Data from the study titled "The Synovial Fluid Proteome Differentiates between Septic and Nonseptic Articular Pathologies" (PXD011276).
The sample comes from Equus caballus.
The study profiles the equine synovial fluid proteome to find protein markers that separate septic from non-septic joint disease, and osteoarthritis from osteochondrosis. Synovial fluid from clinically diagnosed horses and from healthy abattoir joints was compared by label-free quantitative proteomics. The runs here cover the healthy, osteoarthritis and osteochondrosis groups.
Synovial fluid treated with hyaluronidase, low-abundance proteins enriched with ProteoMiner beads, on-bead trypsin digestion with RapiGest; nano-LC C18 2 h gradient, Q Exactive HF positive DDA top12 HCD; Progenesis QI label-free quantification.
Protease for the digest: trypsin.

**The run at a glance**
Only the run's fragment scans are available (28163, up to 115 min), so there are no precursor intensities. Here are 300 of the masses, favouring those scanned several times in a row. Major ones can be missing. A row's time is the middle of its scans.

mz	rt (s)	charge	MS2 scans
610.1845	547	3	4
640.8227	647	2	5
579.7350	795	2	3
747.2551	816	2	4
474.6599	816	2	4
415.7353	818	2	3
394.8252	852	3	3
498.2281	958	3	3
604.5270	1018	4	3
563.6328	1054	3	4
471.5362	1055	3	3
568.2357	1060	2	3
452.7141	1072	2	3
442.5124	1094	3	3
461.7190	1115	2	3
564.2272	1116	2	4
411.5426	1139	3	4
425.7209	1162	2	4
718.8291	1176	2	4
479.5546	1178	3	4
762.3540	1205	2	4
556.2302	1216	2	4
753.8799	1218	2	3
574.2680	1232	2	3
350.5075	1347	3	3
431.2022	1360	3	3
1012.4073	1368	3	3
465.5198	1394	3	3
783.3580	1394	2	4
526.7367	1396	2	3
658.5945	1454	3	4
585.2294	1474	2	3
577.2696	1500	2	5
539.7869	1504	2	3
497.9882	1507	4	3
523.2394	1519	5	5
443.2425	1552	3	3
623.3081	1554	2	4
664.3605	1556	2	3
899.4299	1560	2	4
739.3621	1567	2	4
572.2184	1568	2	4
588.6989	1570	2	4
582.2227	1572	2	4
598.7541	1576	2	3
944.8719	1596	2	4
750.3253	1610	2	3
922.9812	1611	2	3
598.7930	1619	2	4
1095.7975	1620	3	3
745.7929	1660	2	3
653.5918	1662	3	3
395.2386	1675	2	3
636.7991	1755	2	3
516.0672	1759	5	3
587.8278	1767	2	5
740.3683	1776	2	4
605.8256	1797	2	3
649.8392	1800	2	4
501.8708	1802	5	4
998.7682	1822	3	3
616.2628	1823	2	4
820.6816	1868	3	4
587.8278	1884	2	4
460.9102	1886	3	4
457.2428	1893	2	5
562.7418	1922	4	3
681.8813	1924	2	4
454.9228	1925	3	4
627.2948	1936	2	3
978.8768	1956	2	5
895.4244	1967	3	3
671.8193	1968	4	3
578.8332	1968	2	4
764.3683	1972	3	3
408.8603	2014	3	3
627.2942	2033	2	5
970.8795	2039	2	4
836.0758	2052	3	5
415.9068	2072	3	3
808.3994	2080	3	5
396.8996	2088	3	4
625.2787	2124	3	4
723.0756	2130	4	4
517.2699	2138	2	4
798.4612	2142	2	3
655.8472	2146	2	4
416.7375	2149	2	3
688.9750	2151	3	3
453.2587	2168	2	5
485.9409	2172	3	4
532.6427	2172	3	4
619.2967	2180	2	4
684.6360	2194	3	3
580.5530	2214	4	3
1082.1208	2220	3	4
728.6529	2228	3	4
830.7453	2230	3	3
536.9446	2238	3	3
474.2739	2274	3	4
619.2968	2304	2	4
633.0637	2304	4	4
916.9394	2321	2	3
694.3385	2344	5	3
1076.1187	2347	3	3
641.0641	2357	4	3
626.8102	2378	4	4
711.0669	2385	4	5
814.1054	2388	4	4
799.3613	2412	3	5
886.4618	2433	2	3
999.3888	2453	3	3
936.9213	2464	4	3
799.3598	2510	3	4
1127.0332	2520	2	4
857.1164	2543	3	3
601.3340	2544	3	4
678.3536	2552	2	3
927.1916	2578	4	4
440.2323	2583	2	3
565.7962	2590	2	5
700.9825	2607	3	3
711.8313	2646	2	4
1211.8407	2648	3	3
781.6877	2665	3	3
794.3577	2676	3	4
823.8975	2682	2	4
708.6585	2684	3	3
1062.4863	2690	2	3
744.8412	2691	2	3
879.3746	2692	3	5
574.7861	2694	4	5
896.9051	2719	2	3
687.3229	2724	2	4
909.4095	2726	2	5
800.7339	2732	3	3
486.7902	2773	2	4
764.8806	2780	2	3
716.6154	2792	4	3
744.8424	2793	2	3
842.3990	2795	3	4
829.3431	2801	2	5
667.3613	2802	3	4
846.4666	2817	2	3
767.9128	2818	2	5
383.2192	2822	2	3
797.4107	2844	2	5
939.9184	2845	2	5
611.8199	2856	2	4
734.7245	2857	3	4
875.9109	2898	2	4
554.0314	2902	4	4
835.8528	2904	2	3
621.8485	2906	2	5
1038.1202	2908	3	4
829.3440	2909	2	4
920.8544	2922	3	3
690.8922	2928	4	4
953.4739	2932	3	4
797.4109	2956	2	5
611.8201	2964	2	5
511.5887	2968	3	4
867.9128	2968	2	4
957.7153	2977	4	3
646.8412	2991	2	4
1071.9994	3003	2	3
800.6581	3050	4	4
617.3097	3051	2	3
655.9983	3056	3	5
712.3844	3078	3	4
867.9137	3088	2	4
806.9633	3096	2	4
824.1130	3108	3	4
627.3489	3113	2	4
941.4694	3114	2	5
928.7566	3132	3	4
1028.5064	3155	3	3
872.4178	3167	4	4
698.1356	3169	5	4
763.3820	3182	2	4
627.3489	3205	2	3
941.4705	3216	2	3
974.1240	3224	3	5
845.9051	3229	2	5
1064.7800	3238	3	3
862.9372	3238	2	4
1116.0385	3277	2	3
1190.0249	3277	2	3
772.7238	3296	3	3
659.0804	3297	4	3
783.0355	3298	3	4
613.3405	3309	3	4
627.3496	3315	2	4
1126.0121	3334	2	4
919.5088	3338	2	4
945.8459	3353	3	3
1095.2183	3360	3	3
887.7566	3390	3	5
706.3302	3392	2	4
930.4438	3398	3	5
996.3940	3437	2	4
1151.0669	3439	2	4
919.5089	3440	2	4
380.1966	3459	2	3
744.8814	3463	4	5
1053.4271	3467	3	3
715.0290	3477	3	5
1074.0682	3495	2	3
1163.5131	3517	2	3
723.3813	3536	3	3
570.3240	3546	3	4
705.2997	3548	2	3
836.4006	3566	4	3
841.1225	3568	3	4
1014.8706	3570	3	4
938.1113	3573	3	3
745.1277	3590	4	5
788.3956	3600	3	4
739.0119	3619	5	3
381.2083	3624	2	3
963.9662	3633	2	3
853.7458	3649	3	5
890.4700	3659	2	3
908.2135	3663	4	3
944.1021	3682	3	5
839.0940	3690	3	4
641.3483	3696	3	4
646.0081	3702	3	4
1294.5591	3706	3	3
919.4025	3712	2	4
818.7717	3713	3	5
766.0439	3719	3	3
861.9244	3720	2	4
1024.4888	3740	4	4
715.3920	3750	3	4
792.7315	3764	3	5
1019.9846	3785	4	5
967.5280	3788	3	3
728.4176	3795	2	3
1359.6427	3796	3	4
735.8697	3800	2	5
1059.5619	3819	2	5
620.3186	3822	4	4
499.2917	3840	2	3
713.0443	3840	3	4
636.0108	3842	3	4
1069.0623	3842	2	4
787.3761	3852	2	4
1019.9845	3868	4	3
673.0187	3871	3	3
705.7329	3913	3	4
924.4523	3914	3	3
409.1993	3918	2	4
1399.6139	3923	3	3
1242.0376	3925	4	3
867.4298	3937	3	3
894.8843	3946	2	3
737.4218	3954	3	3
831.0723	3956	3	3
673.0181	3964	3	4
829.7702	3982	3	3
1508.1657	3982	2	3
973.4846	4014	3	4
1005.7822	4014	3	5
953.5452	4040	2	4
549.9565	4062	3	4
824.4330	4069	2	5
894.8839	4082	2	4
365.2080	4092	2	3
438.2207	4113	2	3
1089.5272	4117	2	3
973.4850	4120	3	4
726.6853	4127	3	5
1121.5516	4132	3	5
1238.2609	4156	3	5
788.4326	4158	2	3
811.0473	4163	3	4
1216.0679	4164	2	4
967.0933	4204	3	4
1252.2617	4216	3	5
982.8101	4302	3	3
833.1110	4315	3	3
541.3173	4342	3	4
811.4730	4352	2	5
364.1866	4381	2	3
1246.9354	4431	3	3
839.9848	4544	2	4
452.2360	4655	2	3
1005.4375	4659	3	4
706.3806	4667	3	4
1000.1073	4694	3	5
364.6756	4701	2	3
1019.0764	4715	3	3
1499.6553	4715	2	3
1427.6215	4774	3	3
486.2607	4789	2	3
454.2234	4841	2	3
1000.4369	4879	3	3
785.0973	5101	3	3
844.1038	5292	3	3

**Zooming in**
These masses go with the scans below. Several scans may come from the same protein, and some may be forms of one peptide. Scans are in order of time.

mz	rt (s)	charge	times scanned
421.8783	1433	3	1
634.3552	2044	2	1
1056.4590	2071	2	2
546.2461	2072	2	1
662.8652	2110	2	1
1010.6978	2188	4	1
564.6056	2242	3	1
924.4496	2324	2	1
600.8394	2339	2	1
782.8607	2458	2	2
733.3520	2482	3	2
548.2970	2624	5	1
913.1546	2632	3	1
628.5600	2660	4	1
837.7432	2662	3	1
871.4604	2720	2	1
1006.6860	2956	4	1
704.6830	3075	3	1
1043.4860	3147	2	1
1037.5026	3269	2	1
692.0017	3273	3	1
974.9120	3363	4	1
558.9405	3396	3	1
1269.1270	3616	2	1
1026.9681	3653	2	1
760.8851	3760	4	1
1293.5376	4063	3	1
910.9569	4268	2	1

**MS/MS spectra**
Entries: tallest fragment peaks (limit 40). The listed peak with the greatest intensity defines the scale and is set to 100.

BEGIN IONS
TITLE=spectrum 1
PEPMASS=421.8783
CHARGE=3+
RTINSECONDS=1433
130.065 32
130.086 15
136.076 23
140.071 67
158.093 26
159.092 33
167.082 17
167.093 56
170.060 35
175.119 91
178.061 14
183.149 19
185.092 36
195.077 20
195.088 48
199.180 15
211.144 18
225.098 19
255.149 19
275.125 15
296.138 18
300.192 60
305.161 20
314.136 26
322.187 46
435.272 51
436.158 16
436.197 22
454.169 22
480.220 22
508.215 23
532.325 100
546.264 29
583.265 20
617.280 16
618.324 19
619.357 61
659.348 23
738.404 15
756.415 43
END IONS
Assignments: 175.119 is y1, 322.187 is y2, 435.272 is y3, 532.325 is y4, 619.357 is y5, 756.415 is y6, 314.136 is b3, 508.215 is b5, 158.093 is y1-NH3, 305.161 is y2-NH3, 738.404 is y6-H2O, 195.077 is b2-H2O, 185.092 is a2, 480.220 is a5, 167.093 is internal-GH-CO, 183.149 is internal-PL-CO, 195.088 is internal-GH, 211.144 is internal-PL, 225.098 is internal-HS, 275.125 is internal-HH
Peptide matches:
#1 (-17.03)-QTTGHHSPLFR | near certain, 99%
Protein: Chitinase-3-like protein 1 (CHI3L1, A0A3Q2LG11)

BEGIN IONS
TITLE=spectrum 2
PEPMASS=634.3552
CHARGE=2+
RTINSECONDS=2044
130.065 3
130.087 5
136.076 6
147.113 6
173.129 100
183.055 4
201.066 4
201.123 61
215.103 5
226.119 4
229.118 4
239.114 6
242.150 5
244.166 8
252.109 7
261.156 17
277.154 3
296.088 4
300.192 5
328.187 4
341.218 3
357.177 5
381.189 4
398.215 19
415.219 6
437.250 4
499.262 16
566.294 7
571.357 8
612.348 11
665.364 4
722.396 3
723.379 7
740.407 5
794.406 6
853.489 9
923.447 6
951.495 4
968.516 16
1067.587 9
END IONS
Assignments: 147.113 is y1, 261.156 is y2, 398.215 is y3, 499.262 is y4, 612.348 is y5, 740.407 is y6, 853.489 is y7, 968.516 is y8, 1067.587 is y9, 201.123 is b2, 300.192 is b3, 415.219 is b4, 130.087 is y1-NH3, 381.189 is y3-NH3, 722.396 is y6-H2O, 723.379 is y6-NH3, 951.495 is y8-NH3, 173.129 is a2, 215.103 is internal-VD, 229.118 is internal-DL, 239.114 is internal-TH, 242.150 is internal-LQ, 252.109 is internal-HN, 328.187 is internal-LVD, 357.177 is internal-DLQ
Peptide matches:
#1 SLVDLQLTHNK | near certain, 99%
Protein: Lumican (LUM, A0A9L0T021)

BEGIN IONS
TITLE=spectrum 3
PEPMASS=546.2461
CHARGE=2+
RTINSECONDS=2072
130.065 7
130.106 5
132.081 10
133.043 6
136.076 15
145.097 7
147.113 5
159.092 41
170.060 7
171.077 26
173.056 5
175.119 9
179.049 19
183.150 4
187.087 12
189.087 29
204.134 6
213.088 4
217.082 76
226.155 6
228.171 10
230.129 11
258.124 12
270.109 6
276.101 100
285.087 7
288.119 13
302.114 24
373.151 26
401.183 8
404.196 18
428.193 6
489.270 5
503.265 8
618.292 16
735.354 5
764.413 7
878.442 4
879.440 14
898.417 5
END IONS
Assignments: 179.049 is y1, 276.101 is y2, 404.196 is y3, 503.265 is y4, 618.292 is y5, 217.082 is b2, 288.119 is b3, 270.109 is b3-H2O, 189.087 is a2, 226.155 is internal-KP, 228.171 is internal-VK, 230.129 is internal-AW-CO, 258.124 is internal-AW, 302.114 is internal-WD, 373.151 is internal-DAW, 401.183 is internal-WDV, 133.043 is immonium C(cam), 159.092 is immonium W
Peptide matches:
#1 TDAWDVKPC(+57.02) | near certain, 99%
Protein: Beta-2-glycoprotein 1 (APOH, F6Z041)

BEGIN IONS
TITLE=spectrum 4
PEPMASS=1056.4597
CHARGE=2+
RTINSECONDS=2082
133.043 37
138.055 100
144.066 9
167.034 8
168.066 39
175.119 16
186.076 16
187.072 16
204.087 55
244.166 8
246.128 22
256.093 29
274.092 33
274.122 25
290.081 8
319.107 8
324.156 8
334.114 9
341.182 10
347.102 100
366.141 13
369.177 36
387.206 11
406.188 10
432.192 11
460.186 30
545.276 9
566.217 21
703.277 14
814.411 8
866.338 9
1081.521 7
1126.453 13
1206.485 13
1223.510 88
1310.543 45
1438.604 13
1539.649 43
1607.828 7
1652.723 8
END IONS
Assignments: 175.119 is y1, 406.188 is y3, 566.217 is y4, 703.277 is y5, 866.338 is y6, 1126.453 is y8, 1223.510 is y9, 1310.543 is y10, 1438.604 is y11, 1539.649 is y12, 1652.723 is y13, 187.072 is b2, 347.102 is b3, 460.186 is b4, 1206.485 is y9-NH3, 319.107 is a3, 432.192 is a4, 246.128 is internal-C(+57.02)L-CO, 274.122 is internal-C(+57.02)L, 290.081 is internal-EC(+57.02), 387.206 is internal-C(+57.02)LI, 133.043 is immonium C(cam)
Peptide matches:
#1 GEC(+57.02)LITQSPPYYHC(+57.02)AC(+57.02)R | near certain, 99%
Protein: Hyaluronan binding protein 2 (HABP2, F6VZ73)

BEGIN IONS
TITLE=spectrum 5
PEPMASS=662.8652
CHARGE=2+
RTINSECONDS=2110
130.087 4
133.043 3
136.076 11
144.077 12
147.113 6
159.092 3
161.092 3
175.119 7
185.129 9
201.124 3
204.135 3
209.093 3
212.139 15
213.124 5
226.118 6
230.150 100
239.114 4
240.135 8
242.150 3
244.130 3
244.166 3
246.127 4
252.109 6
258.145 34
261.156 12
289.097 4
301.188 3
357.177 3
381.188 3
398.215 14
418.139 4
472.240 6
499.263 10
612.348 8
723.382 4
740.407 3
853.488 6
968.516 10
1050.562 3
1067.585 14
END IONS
Relative to scan 2, this peptide measures about 57.02 Da heavier. The peaks in common include scan 2's y2, y3, y4, y5, y6, y7, y8 and y9. Shifted by that mass: that scan's b2 to 258.145, b4 to 472.240.
Assignments: 147.113 is y1, 261.156 is y2, 398.215 is y3, 499.263 is y4, 612.348 is y5, 740.407 is y6, 853.488 is y7, 968.516 is y8, 1067.585 is y9, 258.145 is b2, 472.240 is b4, 130.087 is y1-NH3, 244.130 is y2-NH3, 381.188 is y3-NH3, 723.382 is y6-NH3, 1050.562 is y9-NH3, 240.135 is b2-H2O, 230.150 is a2, 239.114 is internal-TH, 242.150 is internal-LQ, 252.109 is internal-HN, 357.177 is internal-DLQ
Peptide matches:
#1 (+57.02)-SLVDLQLTHNK | likely, 70%
#2 another sequence or form | long shot, 30%
Protein: Lumican (LUM, A0A9L0T021), if the peptide is right

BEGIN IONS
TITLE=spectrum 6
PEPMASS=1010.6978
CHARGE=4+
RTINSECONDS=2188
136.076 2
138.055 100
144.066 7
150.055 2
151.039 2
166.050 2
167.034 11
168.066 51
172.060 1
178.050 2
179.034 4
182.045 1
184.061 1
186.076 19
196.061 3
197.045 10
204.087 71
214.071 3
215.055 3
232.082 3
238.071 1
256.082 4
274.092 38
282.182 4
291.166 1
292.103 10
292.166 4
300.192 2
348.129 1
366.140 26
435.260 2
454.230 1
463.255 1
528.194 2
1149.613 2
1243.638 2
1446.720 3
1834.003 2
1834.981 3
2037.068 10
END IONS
Assignments: no ion series assigned
Peptide matches: none found

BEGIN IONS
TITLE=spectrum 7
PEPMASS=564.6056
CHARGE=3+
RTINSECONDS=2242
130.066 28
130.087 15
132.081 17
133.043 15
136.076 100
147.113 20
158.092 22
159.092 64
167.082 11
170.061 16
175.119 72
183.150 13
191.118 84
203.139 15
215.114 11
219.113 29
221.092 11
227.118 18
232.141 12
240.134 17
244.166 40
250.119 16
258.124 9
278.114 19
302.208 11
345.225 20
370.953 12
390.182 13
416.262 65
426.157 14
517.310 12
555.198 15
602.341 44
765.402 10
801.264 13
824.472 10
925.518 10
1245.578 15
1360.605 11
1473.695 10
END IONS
Assignments: no ion series assigned
Peptide matches: unknown
Seems to contain ions of: C(+57.02)QHEMDQYWAIGR, charge 3, m/z 565.25; its peaks: 175.119 is y1, 232.141 is y2, 345.225 is y3, 416.262 is y4, 426.157 is b3, 555.198 is b4, 602.341 is y5, 765.402 is y6, 801.264 is b6

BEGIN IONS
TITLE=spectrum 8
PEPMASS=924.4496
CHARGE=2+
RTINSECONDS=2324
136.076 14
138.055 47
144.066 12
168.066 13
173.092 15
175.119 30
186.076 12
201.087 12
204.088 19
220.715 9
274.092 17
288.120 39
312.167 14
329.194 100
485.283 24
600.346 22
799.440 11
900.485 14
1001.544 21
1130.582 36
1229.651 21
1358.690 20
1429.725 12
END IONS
Assignments: 175.119 is y1, 329.194 is y3, 485.283 is y5, 799.440 is y8, 900.485 is y9, 1001.544 is y10, 1130.582 is y11, 1229.651 is y12, 1358.690 is y13, 1429.725 is y14, 173.092 is b2, 288.120 is b3, 312.167 is y3-NH3, 201.087 is internal-AE
Peptide matches:
#1 TADMAEVETTTNVGVPGR | near certain, 99%
Protein: Sushi, nidogen and EGF-like domain-containing protein 1 (SNED1, F6RXB8)

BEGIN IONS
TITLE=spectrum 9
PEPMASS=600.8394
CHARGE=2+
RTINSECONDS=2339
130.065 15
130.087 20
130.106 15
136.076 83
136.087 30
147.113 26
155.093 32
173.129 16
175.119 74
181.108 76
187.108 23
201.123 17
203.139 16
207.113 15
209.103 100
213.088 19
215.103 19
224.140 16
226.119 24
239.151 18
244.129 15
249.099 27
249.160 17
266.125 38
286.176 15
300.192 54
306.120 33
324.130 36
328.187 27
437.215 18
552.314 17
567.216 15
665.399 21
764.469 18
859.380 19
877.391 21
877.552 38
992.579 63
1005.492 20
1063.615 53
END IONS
Assignments: 175.119 is y1, 552.314 is y4, 665.399 is y5, 764.469 is y6, 877.552 is y7, 992.579 is y8, 1063.615 is y9, 209.103 is b2, 324.130 is b3, 437.215 is b4, 306.120 is b3-H2O, 181.108 is a2, 328.187 is internal-DLV, 136.076 is immonium Y
Peptide matches:
#1 HADLVLYITR | near certain, 99%
Protein: ADAM metallopeptidase with thrombospondin type 1 motif 13 (ADAMTS13, A0A9L0SAN3)

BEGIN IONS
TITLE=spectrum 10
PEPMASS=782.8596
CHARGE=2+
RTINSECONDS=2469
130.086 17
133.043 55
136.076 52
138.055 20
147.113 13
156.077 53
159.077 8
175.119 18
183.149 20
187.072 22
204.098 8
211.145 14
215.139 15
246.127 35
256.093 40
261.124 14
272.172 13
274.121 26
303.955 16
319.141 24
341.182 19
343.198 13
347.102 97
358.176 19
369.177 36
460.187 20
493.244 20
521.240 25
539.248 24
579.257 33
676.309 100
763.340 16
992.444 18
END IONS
Against scan 4, the neutral mass is about 547.20 Da lighter. Shared peaks include scan 4's b2, b3 and b4. Shifted by that mass: that scan's y5 to 156.077 (y1 here), y6 to 319.141 (y2 here), y8 to 579.257 (y4 here), y9 to 676.309 (y5 here), y10 to 763.340 (y6 here).
Assignments: 156.077 is y1, 319.141 is y2, 579.257 is y4, 676.309 is y5, 763.340 is y6, 992.444 is y8, 187.072 is b2, 347.102 is b3, 460.187 is b4, 159.077 is a2, 215.139 is internal-IT, 246.127 is internal-C(+57.02)L-CO, 261.124 is internal-PY, 274.121 is internal-C(+57.02)L, 343.198 is internal-ITQ, 358.176 is internal-PPY, 521.240 is internal-PPYY, 133.043 is immonium C(cam), 136.076 is immonium Y
Peptide matches:
#1 GEC(+57.02)LITQSPPYYH | near certain, 99%
Protein: Hyaluronan binding protein 2 (HABP2, F6VZ73)

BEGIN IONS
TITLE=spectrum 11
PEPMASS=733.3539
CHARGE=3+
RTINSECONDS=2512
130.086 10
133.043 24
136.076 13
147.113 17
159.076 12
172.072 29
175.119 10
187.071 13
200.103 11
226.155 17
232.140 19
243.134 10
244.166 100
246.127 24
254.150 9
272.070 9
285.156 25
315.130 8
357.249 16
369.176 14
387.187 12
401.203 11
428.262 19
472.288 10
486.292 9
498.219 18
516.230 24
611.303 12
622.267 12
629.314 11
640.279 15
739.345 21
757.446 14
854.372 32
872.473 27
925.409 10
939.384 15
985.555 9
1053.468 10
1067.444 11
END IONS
Assignments: 147.113 is y1, 244.166 is y2, 357.249 is y3, 486.292 is y4, 757.446 is y7, 872.473 is y8, 985.555 is y9, 640.279 is b5, 739.345 is b6, 854.372 is b7, 925.409 is b8, 1053.468 is b9, 130.086 is y1-NH3, 226.155 is y2-H2O, 622.267 is b5-H2O, 159.076 is internal-GT, 187.071 is internal-DA, 200.103 is internal-AQ, 243.134 is internal-IE, 315.130 is internal-DAQ, 387.187 is internal-TVDA, 401.203 is internal-GTIE, 133.043 is immonium C(cam), 136.076 is immonium Y
Peptide matches:
#1 KC(+57.02)SYTVDAQC(+57.02)IDGTIEIPK | near certain, 99%
Protein: Beta-2-glycoprotein 1 (APOH, F6Z041)

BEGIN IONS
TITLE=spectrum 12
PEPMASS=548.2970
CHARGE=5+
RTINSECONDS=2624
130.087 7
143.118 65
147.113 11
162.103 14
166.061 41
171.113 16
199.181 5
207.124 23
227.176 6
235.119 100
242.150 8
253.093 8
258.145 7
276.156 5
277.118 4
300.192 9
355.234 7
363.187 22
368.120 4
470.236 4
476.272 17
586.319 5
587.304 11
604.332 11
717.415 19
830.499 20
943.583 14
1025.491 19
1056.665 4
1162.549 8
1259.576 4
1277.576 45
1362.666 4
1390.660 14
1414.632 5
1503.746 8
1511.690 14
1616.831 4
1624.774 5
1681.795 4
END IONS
Assignments: 147.113 is y1, 276.156 is y2, 363.187 is y3, 476.272 is y4, 604.332 is y5, 717.415 is y6, 830.499 is y7, 943.583 is y8, 1056.665 is y9, 171.113 is b2, 1681.795 is b15, 130.087 is y1-NH3, 258.145 is y2-H2O, 586.319 is y5-H2O, 587.304 is y5-NH3, 143.118 is a2, 355.234 is internal-LLQ, 368.120 is internal-DHD, 470.236 is internal-PESR
Peptide matches:
#1 AVPHPESRPETIDHDLLLLQLSEK | very likely, 90%
Protein: Complement factor D (A0A3Q2LBP6)

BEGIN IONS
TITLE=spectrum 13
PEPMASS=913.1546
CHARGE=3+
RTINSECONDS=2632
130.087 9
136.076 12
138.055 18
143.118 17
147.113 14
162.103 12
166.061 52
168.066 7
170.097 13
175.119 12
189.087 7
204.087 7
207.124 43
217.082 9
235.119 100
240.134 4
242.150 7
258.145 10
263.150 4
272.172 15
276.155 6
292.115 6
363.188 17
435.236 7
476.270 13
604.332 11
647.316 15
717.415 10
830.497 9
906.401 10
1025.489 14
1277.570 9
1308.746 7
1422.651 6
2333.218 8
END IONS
Same neutral mass as scan 12, in a different charge state and at about the same time. The peaks in common include scan 12's y1, y2, y3, y4, y5, y6 and y7.
Assignments: 147.113 is y1, 276.155 is y2, 363.188 is y3, 476.270 is y4, 604.332 is y5, 717.415 is y6, 830.497 is y7, 1308.746 is y11, 2333.218 is y20, 130.087 is y1-NH3, 258.145 is y2-H2O, 143.118 is a2
Peptide matches:
#1 AVPHPESRPETIDHDLLLLQLSEK | very likely, 90%
Protein: Complement factor D (A0A3Q2LBP6)

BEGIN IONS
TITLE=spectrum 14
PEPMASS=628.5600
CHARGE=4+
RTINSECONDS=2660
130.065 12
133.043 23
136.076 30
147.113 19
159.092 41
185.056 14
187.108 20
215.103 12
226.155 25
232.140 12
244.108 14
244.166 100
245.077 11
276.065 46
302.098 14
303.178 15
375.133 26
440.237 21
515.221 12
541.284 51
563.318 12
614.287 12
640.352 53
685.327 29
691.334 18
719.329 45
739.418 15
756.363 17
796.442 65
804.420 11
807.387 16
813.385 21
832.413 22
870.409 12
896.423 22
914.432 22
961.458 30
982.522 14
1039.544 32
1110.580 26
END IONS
Assignments: 232.140 is y2, 303.178 is y3, 440.237 is y4, 541.284 is y5, 640.352 is y6, 739.418 is y7, 796.442 is y8, 982.522 is y9, 1039.544 is y10, 1110.580 is y11, 515.221 is b4, 614.287 is b5, 685.327 is b6, 756.363 is b7, 813.385 is b8, 914.432 is b9, 896.423 is b9-H2O, 187.108 is internal-DV-CO, 215.103 is internal-DV, 244.108 is internal-GW, 276.065 is internal-C(+57.02)D, 375.133 is internal-C(+57.02)DV, 133.043 is immonium C(cam), 159.092 is immonium W
Peptide matches:
#1 QDRDVAAGTLC(+57.02)DVAGWGVVTHAGR | near certain, 99%
Protein: Complement factor D (A0A3Q2LBP6)
Looks chimeric with: RPC(+57.02)FSALELDEGYVPK, charge 3, m/z 627.65; its peaks: 147.113 is y1, 244.166 is y2, 563.318 is y5, 719.329 is b6, 807.387 is y7, 832.413 is b7, 961.458 is b8

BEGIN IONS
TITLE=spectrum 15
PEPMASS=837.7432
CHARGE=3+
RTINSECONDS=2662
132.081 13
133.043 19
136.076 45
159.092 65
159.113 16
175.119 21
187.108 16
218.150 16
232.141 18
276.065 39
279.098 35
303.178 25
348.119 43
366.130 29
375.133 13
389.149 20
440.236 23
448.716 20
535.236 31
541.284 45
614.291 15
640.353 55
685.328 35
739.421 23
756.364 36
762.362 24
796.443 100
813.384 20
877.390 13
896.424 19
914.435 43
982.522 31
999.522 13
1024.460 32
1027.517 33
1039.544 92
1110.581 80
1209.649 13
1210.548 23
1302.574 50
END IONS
Same neutral mass as scan 14, at another charge and at about the same time. Recurring here: that scan's y4, y5, y6, y7, y8, y9, y10 and y11.
Assignments: 175.119 is y1, 232.141 is y2, 303.178 is y3, 440.236 is y4, 541.284 is y5, 640.353 is y6, 739.421 is y7, 796.443 is y8, 982.522 is y9, 1039.544 is y10, 1110.581 is y11, 1209.649 is y12, 614.291 is b5, 685.328 is b6, 756.364 is b7, 813.384 is b8, 914.435 is b9, 1027.517 is b10, 1302.574 is b12, 896.424 is b9-H2O, 448.716 is b9-H2O++, 999.522 is a10, 276.065 is internal-C(+57.02)D, 375.133 is internal-C(+57.02)DV, 389.149 is internal-LC(+57.02)D, 133.043 is immonium C(cam), 159.092 is immonium W
Peptide matches:
#1 QDRDVAAGTLC(+57.02)DVAGWGVVTHAGR | near certain, 98%
Protein: Complement factor D (A0A3Q2LBP6)

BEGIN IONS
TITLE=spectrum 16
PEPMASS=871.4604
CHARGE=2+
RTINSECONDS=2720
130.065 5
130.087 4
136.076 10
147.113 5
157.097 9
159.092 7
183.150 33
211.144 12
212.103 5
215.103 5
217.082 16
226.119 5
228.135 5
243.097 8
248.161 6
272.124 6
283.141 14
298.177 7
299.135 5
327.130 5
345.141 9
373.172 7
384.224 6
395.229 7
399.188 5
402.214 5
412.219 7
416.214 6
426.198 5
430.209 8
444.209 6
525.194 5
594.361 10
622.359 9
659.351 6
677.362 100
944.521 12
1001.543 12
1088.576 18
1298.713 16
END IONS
Assignments: 147.113 is y1, 248.161 is y2, 395.229 is y3, 677.362 is y6, 944.521 is y9, 1001.543 is y10, 1088.576 is y11, 1298.713 is y13, 217.082 is b2, 373.172 is b4, 444.209 is b5, 130.087 is y1-NH3, 659.351 is y6-H2O, 426.198 is b5-H2O, 416.214 is a5, 157.097 is internal-VG, 183.150 is internal-PI-CO, 211.144 is internal-PI, 212.103 is internal-GPG, 215.103 is internal-DV, 226.119 is internal-GAP, 228.135 is internal-VGA, 272.124 is internal-DVG, 283.141 is internal-PGQ, 298.177 is internal-PIS, 299.135 is internal-SGPG, 430.209 is internal-PGQF
Peptide matches:
#1 TDVGAPISGPGIPGQFTK | near certain, 99%
Protein: Chitinase-3-like protein 1 (CHI3L1, A0A3Q2LG11)

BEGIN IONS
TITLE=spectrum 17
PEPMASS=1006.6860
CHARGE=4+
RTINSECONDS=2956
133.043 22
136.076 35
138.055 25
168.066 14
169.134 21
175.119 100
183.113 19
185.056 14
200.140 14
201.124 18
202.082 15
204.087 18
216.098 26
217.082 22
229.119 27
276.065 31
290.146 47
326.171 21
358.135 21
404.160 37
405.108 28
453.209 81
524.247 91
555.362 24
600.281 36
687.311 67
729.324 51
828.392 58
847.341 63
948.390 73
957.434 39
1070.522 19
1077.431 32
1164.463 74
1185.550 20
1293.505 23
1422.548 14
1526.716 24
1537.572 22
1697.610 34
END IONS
Assignments: 175.119 is y1, 290.146 is y2, 453.209 is y3, 524.247 is y4, 687.311 is y5, 847.341 is y6, 948.390 is y7, 1077.431 is y8, 1164.463 is y9, 1293.505 is y10, 1422.548 is y11, 1537.572 is y12, 1697.610 is y13, 404.160 is b3, 600.281 is b5, 729.324 is b6, 828.392 is b7, 957.434 is b8, 1070.522 is b9, 1185.550 is b10, 1526.716 is b13, 183.113 is internal-VT-H2O, 201.124 is internal-VT, 202.082 is internal-SN, 216.098 is internal-SQ, 217.082 is internal-ES, 229.119 is internal-VE, 276.065 is internal-C(+57.02)D, 326.171 is internal-PVE, 358.135 is internal-DNQ, 405.108 is internal-C(+57.02)DE, 133.043 is immonium C(cam), 136.076 is immonium Y
Peptide matches:
#1 KC(+57.02)DPVEVELDNQVVTASQSNIC(+57.02)DEESETC(+57.02)YAYDR | near certain, 99%
Protein: Joining chain of multimeric IgA and IgM (A0A9L0RV55)

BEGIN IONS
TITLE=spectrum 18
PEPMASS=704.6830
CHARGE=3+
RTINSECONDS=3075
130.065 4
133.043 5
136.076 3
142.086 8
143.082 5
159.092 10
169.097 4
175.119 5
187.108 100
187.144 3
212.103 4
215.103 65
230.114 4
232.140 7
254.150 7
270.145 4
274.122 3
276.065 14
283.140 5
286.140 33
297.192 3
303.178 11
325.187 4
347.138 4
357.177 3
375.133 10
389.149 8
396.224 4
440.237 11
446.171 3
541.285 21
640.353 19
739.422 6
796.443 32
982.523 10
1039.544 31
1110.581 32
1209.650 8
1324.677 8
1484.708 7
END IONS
Relative to scan 15, this peptide measures about 399.18 Da lighter. Shared peaks include scan 15's y5, y6, y7, y8, y9, y10, y11 and y12. Shifted by that mass: scan 15's b5 to 215.103 (b2 here), b6 to 286.140 (b3 here), b7 to 357.177 (b4 here).
Assignments: 175.119 is y1, 232.140 is y2, 303.178 is y3, 440.237 is y4, 541.285 is y5, 640.353 is y6, 739.422 is y7, 796.443 is y8, 982.523 is y9, 1039.544 is y10, 1110.581 is y11, 1209.650 is y12, 1324.677 is y13, 1484.708 is y14, 215.103 is b2, 286.140 is b3, 357.177 is b4, 187.108 is a2, 143.082 is internal-AA, 212.103 is internal-AGT-H2O, 230.114 is internal-AGT, 274.122 is internal-LC(+57.02), 276.065 is internal-C(+57.02)D, 375.133 is internal-C(+57.02)DV, 389.149 is internal-LC(+57.02)D, 446.171 is internal-C(+57.02)DVA, 133.043 is immonium C(cam), 159.092 is immonium W
Peptide matches:
#1 DVAAGTLC(+57.02)DVAGWGVVTHAGR | near certain, 99%
Protein: Complement factor D (A0A3Q2LBP6)

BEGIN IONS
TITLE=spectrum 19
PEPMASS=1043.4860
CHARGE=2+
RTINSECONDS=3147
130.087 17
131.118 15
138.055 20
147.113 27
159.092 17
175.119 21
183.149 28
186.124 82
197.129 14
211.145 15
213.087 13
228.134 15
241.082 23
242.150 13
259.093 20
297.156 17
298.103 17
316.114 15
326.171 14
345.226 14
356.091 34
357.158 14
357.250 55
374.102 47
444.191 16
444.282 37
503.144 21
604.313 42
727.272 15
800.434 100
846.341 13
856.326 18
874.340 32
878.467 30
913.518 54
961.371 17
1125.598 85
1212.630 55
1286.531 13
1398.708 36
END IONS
Assignments: 147.113 is y1, 357.250 is y3, 444.282 is y4, 604.313 is y5, 800.434 is y7, 913.518 is y8, 1125.598 is y10, 1212.630 is y11, 1398.708 is y12, 374.102 is b3, 503.144 is b4, 874.340 is b7, 961.371 is b8, 1286.531 is b11, 130.087 is y1-NH3, 356.091 is b3-H2O, 856.326 is b7-H2O, 846.341 is a7, 183.149 is internal-LP-CO, 186.124 is internal-GK, 197.129 is internal-PV, 211.145 is internal-LP, 213.087 is internal-PD, 241.082 is internal-EE-H2O, 259.093 is internal-EE, 298.103 is internal-EEG-H2O, 316.114 is internal-EEG, 326.171 is internal-PDL, 357.158 is internal-PVC(+57.02), 444.191 is internal-PVC(+57.02)S, 159.092 is immonium W
Peptide matches:
#1 C(+39.99)TEEGKWSPDLPVC(+57.02)SPIK | likely, 70%
#2 another sequence or form | long shot, 30%
Protein: Beta-2-glycoprotein 1 (APOH, F6Z041), if the peptide is right

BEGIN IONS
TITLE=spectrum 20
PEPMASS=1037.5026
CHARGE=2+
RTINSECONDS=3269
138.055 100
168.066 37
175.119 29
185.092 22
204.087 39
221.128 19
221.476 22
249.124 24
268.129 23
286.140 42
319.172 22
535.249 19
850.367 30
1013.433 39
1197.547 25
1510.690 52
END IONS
Assignments: 175.119 is y1, 319.172 is y3, 535.249 is y5, 850.367 is y7, 1013.433 is y8, 1197.547 is y10, 1510.690 is y13, 185.092 is b2-H2O, 286.140 is b3-H2O, 221.128 is internal-TF-CO, 249.124 is internal-TF
Peptide matches:
#1 TTTFLGQQALYWESEGSR | very likely, 90%
Protein: ADAM metallopeptidase with thrombospondin type 1 motif 13 (ADAMTS13, A0A9L0SAN3)

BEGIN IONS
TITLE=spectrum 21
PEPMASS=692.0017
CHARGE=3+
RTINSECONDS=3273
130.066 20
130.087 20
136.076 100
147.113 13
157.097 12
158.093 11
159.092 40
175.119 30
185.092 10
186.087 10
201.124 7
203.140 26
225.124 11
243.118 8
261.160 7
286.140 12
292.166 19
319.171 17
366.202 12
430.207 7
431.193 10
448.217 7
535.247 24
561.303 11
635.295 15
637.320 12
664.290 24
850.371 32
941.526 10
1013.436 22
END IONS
Same neutral mass as scan 20, at another charge and at about the same time. Shared peaks include that scan's y1, y3, y5, y7 and y8.
Assignments: 175.119 is y1, 319.171 is y3, 448.217 is y4, 535.247 is y5, 664.290 is y6, 850.371 is y7, 1013.436 is y8, 158.093 is y1-NH3, 430.207 is y4-H2O, 431.193 is y4-NH3, 185.092 is b2-H2O, 286.140 is b3-H2O, 186.087 is internal-GQ, 261.160 is internal-FL, 136.076 is immonium Y, 159.092 is immonium W
Peptide matches:
#1 TTTFLGQQALYWESEGSR | very likely, 90%
Protein: ADAM metallopeptidase with thrombospondin type 1 motif 13 (ADAMTS13, A0A9L0SAN3)

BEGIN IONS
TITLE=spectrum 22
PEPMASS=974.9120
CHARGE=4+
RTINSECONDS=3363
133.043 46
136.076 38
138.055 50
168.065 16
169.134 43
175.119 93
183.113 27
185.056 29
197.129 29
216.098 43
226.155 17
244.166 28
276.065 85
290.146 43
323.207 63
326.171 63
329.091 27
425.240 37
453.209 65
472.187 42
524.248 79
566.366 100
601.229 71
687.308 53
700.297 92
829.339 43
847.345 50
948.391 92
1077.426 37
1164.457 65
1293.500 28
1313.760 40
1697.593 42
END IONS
Assignments: 175.119 is y1, 290.146 is y2, 453.209 is y3, 524.248 is y4, 687.308 is y5, 847.345 is y6, 948.391 is y7, 1077.426 is y8, 1164.457 is y9, 1293.500 is y10, 1697.593 is y13, 276.065 is b2, 472.187 is b4, 601.229 is b5, 700.297 is b6, 829.339 is b7, 133.043 is a1, 169.134 is internal-PV-CO, 197.129 is internal-PV, 216.098 is internal-SQ, 326.171 is internal-PVE, 425.240 is internal-PVEV, 136.076 is immonium Y
Peptide matches:
#1 C(+57.02)DPVEVELDNQVVTASQSNIC(+57.02)DEESETC(+57.02)YAYDR as its M+1 isotope | very likely, 90%
Protein: Joining chain of multimeric IgA and IgM (A0A9L0RV55)

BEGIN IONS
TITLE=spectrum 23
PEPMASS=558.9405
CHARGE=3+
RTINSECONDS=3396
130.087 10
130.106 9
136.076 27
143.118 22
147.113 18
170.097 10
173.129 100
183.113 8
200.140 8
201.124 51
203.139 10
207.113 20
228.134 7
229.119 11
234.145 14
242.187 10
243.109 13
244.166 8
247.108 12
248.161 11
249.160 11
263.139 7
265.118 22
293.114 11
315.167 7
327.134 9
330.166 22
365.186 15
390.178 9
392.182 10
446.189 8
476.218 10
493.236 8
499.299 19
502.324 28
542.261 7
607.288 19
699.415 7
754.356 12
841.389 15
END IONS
Assignments: 147.113 is y1, 234.145 is y2, 365.186 is y3, 607.288 is y5, 754.356 is y6, 841.389 is y7, 201.124 is b2, 330.166 is b3, 130.087 is y1-NH3, 476.218 is y4-NH3, 183.113 is b2-H2O, 173.129 is a2, 229.119 is internal-LD, 243.109 is internal-NQ, 265.118 is internal-EY-CO, 293.114 is internal-EY, 390.178 is internal-FNQ, 392.182 is internal-YLD, 136.076 is immonium Y
Peptide matches:
#1 SLEYLDLSFNQMSK | near certain, 99%
Protein: Lumican (LUM, A0A9L0T021)

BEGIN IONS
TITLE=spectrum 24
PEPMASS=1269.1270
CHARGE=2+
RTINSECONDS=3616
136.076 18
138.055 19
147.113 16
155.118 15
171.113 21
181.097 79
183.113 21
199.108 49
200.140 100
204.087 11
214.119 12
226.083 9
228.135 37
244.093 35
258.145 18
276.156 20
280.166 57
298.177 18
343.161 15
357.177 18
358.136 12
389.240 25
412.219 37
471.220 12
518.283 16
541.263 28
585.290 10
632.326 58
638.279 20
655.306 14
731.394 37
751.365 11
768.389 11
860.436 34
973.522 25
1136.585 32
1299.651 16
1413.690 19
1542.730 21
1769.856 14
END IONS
Assignments: 147.113 is y1, 276.156 is y2, 389.240 is y3, 518.283 is y4, 632.326 is y5, 731.394 is y6, 860.436 is y7, 973.522 is y8, 1136.585 is y9, 1299.651 is y10, 1413.690 is y11, 1542.730 is y12, 1769.856 is y14, 228.135 is b2, 768.389 is b7, 258.145 is y2-H2O, 751.365 is b7-NH3, 200.140 is a2, 171.113 is internal-PT-CO, 181.097 is internal-PT-H2O, 199.108 is internal-PT, 214.119 is internal-VN, 226.083 is internal-NE-H2O, 244.093 is internal-NE, 280.166 is internal-PTV-H2O, 298.177 is internal-PTV, 343.161 is internal-VNE, 357.177 is internal-ENL, 358.136 is internal-NEN, 412.219 is internal-PTVN, 471.220 is internal-NENL, 541.263 is internal-PTVNE, 655.306 is internal-PTVNEN, 136.076 is immonium Y
Peptide matches:
#1 NIPTVNENLENYYLEVNELEK | near certain, 99%
Protein: Lumican (LUM, A0A9L0T021)

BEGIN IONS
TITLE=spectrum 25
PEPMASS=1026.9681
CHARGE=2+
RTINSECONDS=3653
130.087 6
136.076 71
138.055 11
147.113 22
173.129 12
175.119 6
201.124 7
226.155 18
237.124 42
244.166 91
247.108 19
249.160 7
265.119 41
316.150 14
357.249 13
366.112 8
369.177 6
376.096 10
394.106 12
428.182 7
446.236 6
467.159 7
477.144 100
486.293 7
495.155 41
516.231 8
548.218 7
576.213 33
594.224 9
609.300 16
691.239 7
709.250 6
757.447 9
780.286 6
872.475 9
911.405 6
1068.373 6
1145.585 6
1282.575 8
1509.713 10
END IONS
Compared with scan 11, the neutral mass is about 145.12 Da lighter. Shared peaks include that scan's y1, y2, y3, y4, y7 and y8. Shifted by that mass: scan 11's b5 to 495.155 (b4 here), b6 to 594.224 (b5 here), b7 to 709.250 (b6 here), b8 to 780.286 (b7 here).
Assignments: 147.113 is y1, 244.166 is y2, 357.249 is y3, 486.293 is y4, 757.447 is y7, 872.475 is y8, 1145.585 is y10, 394.106 is b3, 495.155 is b4, 594.224 is b5, 709.250 is b6, 780.286 is b7, 1068.373 is b9, 130.087 is y1-NH3, 226.155 is y2-H2O, 376.096 is b3-H2O, 477.144 is b4-H2O, 576.213 is b5-H2O, 691.239 is b6-H2O, 366.112 is a3, 467.159 is a4, 173.129 is internal-TV-CO, 201.124 is internal-TV, 237.124 is internal-YT-CO, 247.108 is internal-YT-H2O, 265.119 is internal-YT, 316.150 is internal-TVD, 136.076 is immonium Y
Peptide matches:
#1 C(+39.99)SYTVDAQC(+57.02)IDGTIEIPK | likely, 70%
#2 another sequence or form | long shot, 30%
Protein: Beta-2-glycoprotein 1 (APOH, F6Z041), if the peptide is right

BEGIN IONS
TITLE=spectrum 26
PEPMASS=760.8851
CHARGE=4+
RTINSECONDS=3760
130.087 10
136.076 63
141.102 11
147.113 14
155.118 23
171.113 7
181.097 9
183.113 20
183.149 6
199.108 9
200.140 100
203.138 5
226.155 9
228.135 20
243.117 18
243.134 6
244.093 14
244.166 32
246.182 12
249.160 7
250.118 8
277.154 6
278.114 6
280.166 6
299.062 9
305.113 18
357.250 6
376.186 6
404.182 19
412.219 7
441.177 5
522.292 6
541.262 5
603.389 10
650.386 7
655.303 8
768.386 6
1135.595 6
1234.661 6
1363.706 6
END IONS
Relative to scan 24, this peptide measures about 503.27 Da heavier. The peaks in common include scan 24's b2, b7 and y1. Moved by the same mass: scan 24's y5 to 1135.595 (y9 here), y6 to 1234.661 (y10 here), y7 to 1363.706 (y11 here).
Assignments: 147.113 is y1, 246.182 is y2, 522.292 is y4, 650.386 is y5, 1135.595 is y9, 1234.661 is y10, 1363.706 is y11, 228.135 is b2, 768.386 is b7, 130.087 is y1-NH3, 200.140 is a2, 171.113 is internal-PT-CO, 181.097 is internal-PT-H2O, 199.108 is internal-PT, 243.134 is internal-LE, 244.093 is internal-NE, 249.160 is internal-YL-CO, 250.118 is internal-NY-CO, 277.154 is internal-YL, 278.114 is internal-NY, 376.186 is internal-FEV, 412.219 is internal-PTVN, 441.177 is internal-NYY, 541.262 is internal-PTVNE, 655.303 is internal-PTVNEN, 136.076 is immonium Y
Peptide matches:
#1 NIPTVNENLENYYLEVNELEKFEVK | very likely, 90%
Protein: Lumican (LUM, A0A9L0T021)

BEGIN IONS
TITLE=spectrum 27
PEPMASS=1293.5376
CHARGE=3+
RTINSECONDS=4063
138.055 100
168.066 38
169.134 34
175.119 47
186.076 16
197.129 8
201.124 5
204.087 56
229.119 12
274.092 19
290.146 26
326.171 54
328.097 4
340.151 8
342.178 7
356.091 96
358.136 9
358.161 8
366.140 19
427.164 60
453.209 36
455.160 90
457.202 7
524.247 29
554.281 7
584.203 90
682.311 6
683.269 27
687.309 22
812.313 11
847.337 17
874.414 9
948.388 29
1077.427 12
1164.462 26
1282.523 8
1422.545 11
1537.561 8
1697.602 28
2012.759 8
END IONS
Against scan 17, the neutral mass is about 145.12 Da lighter. Shared peaks include scan 17's y5, y6, y7, y8, y9, y11, y12 and y13. Shifted by that mass: that scan's b5 to 455.160 (b4 here), b6 to 584.203 (b5 here), b7 to 683.269 (b6 here), b8 to 812.313 (b7 here).
Assignments: 175.119 is y1, 290.146 is y2, 453.209 is y3, 524.247 is y4, 687.309 is y5, 847.337 is y6, 948.388 is y7, 1077.427 is y8, 1164.462 is y9, 1422.545 is y11, 1537.561 is y12, 1697.602 is y13, 356.091 is b3, 455.160 is b4, 584.203 is b5, 683.269 is b6, 812.313 is b7, 1282.523 is b11, 328.097 is a3, 427.164 is a4, 169.134 is internal-PV-CO, 197.129 is internal-PV, 201.124 is internal-VT, 229.119 is internal-VE, 326.171 is internal-PVE, 340.151 is internal-EVE-H2O, 342.178 is internal-NQV, 358.136 is internal-DNQ, 358.161 is internal-EVE, 457.202 is internal-DNQV, 554.281 is internal-PVEVE
Peptide matches:
#1 C(+39.99)DPVEVELDNQVVTASQSNIC(+57.02)DEESETC(+57.02)YAYDR | likely, 70%
#2 another sequence or form | long shot, 30%
Protein: Joining chain of multimeric IgA and IgM (A0A9L0RV55), if the peptide is right

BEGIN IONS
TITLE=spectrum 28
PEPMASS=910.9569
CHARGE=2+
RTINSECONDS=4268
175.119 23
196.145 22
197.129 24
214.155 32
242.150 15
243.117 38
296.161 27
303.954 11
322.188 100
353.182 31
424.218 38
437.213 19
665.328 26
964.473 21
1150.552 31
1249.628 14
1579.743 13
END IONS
Assignments: 175.119 is y1, 322.188 is y2, 437.213 is y3, 665.328 is y5, 964.473 is y8, 1150.552 is y9, 1249.628 is y10, 242.150 is b2, 296.161 is b3-NH3, 353.182 is b4-NH3, 424.218 is b5-NH3, 214.155 is a2
Peptide matches:
#1 QLAGAMVWALDLDDFR | near certain, 99%
Protein: Chitinase-3-like protein 1 (CHI3L1, A0A3Q2LG11)

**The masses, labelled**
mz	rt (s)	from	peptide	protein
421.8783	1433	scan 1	(-17.03)-QTTGHHSPLFR	CHI3L1
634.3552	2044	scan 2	SLVDLQLTHNK	LUM
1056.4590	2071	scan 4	GEC(+57.02)LITQSPPYYHC(+57.02)AC(+57.02)R	HABP2
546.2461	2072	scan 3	TDAWDVKPC(+57.02)	APOH
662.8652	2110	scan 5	(+57.02)-SLVDLQLTHNK (uncertain)	LUM, if the peptide is right
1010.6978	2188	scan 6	not assigned	-
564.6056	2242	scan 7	not assigned	-
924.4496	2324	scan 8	TADMAEVETTTNVGVPGR	SNED1
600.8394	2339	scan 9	HADLVLYITR	ADAMTS13
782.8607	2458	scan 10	GEC(+57.02)LITQSPPYYH	HABP2
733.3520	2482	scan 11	KC(+57.02)SYTVDAQC(+57.02)IDGTIEIPK	APOH
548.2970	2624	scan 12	AVPHPESRPETIDHDLLLLQLSEK	Complement factor D (A0A3Q2LBP6)
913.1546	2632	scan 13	AVPHPESRPETIDHDLLLLQLSEK	Complement factor D (A0A3Q2LBP6)
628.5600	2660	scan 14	QDRDVAAGTLC(+57.02)DVAGWGVVTHAGR	Complement factor D (A0A3Q2LBP6)
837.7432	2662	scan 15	QDRDVAAGTLC(+57.02)DVAGWGVVTHAGR	Complement factor D (A0A3Q2LBP6)
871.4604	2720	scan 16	TDVGAPISGPGIPGQFTK	CHI3L1
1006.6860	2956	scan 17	KC(+57.02)DPVEVELDNQVVTASQSNIC(+57.02)DEESETC(+57.02)YAYDR	Joining chain of multimeric IgA and IgM (A0A9L0RV55)
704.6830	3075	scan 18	DVAAGTLC(+57.02)DVAGWGVVTHAGR	Complement factor D (A0A3Q2LBP6)
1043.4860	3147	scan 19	C(+39.99)TEEGKWSPDLPVC(+57.02)SPIK (uncertain)	APOH, if the peptide is right
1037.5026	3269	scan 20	TTTFLGQQALYWESEGSR	ADAMTS13
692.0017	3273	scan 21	TTTFLGQQALYWESEGSR	ADAMTS13
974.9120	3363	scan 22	C(+57.02)DPVEVELDNQVVTASQSNIC(+57.02)DEESETC(+57.02)YAYDR as its M+1 isotope	Joining chain of multimeric IgA and IgM (A0A9L0RV55)
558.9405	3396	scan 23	SLEYLDLSFNQMSK	LUM
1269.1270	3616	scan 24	NIPTVNENLENYYLEVNELEK	LUM
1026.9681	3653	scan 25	C(+39.99)SYTVDAQC(+57.02)IDGTIEIPK (uncertain)	APOH, if the peptide is right
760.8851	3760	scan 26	NIPTVNENLENYYLEVNELEKFEVK	LUM
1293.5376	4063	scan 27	C(+39.99)DPVEVELDNQVVTASQSNIC(+57.02)DEESETC(+57.02)YAYDR (uncertain)	Joining chain of multimeric IgA and IgM (A0A9L0RV55), if the peptide is right
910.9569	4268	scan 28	QLAGAMVWALDLDDFR	CHI3L1

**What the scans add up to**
- Scans 1, 16 and 28: 3 peptides of Chitinase-3-like protein 1 (CHI3L1, A0A3Q2LG11). These scans cover residues 218-228, 276-293 and 349-364 of its 387 residues.
- Scans 2, 23, 24 and 26: 4 peptides of Lumican (LUM, A0A9L0T021). These scans cover residues 154-164, 201-214 and 284-308 of its 354 residues. Scan 5 may belong here too.
- Scans 3 and 11: 2 peptides of Beta-2-glycoprotein 1 (APOH, F6Z041). These scans cover residues 306-324 and 337-345 of its 345 residues. Scans 19 and 25 may belong here too.
- Scans 4 and 10: 2 peptides of Hyaluronan binding protein 2 (HABP2, F6VZ73). These scans cover residues 95-111 of its 257 residues.
- Scans 9, 20 and 21: 2 peptides of ADAM metallopeptidase with thrombospondin type 1 motif 13 (ADAMTS13, A0A9L0SAN3). These scans cover residues 306-315 and 1558-1575 of its 1610 residues.
- Scans 12, 13, 14, 15 and 18: 3 peptides of Complement factor D (A0A3Q2LBP6). These scans cover residues 260-283 and 298-321 of its 419 residues.
- Scans 17 and 22: 2 peptides of Joining chain of multimeric IgA and IgM (A0A9L0RV55). These scans cover residues 287-320 of its 351 residues. Scan 27 may belong here too.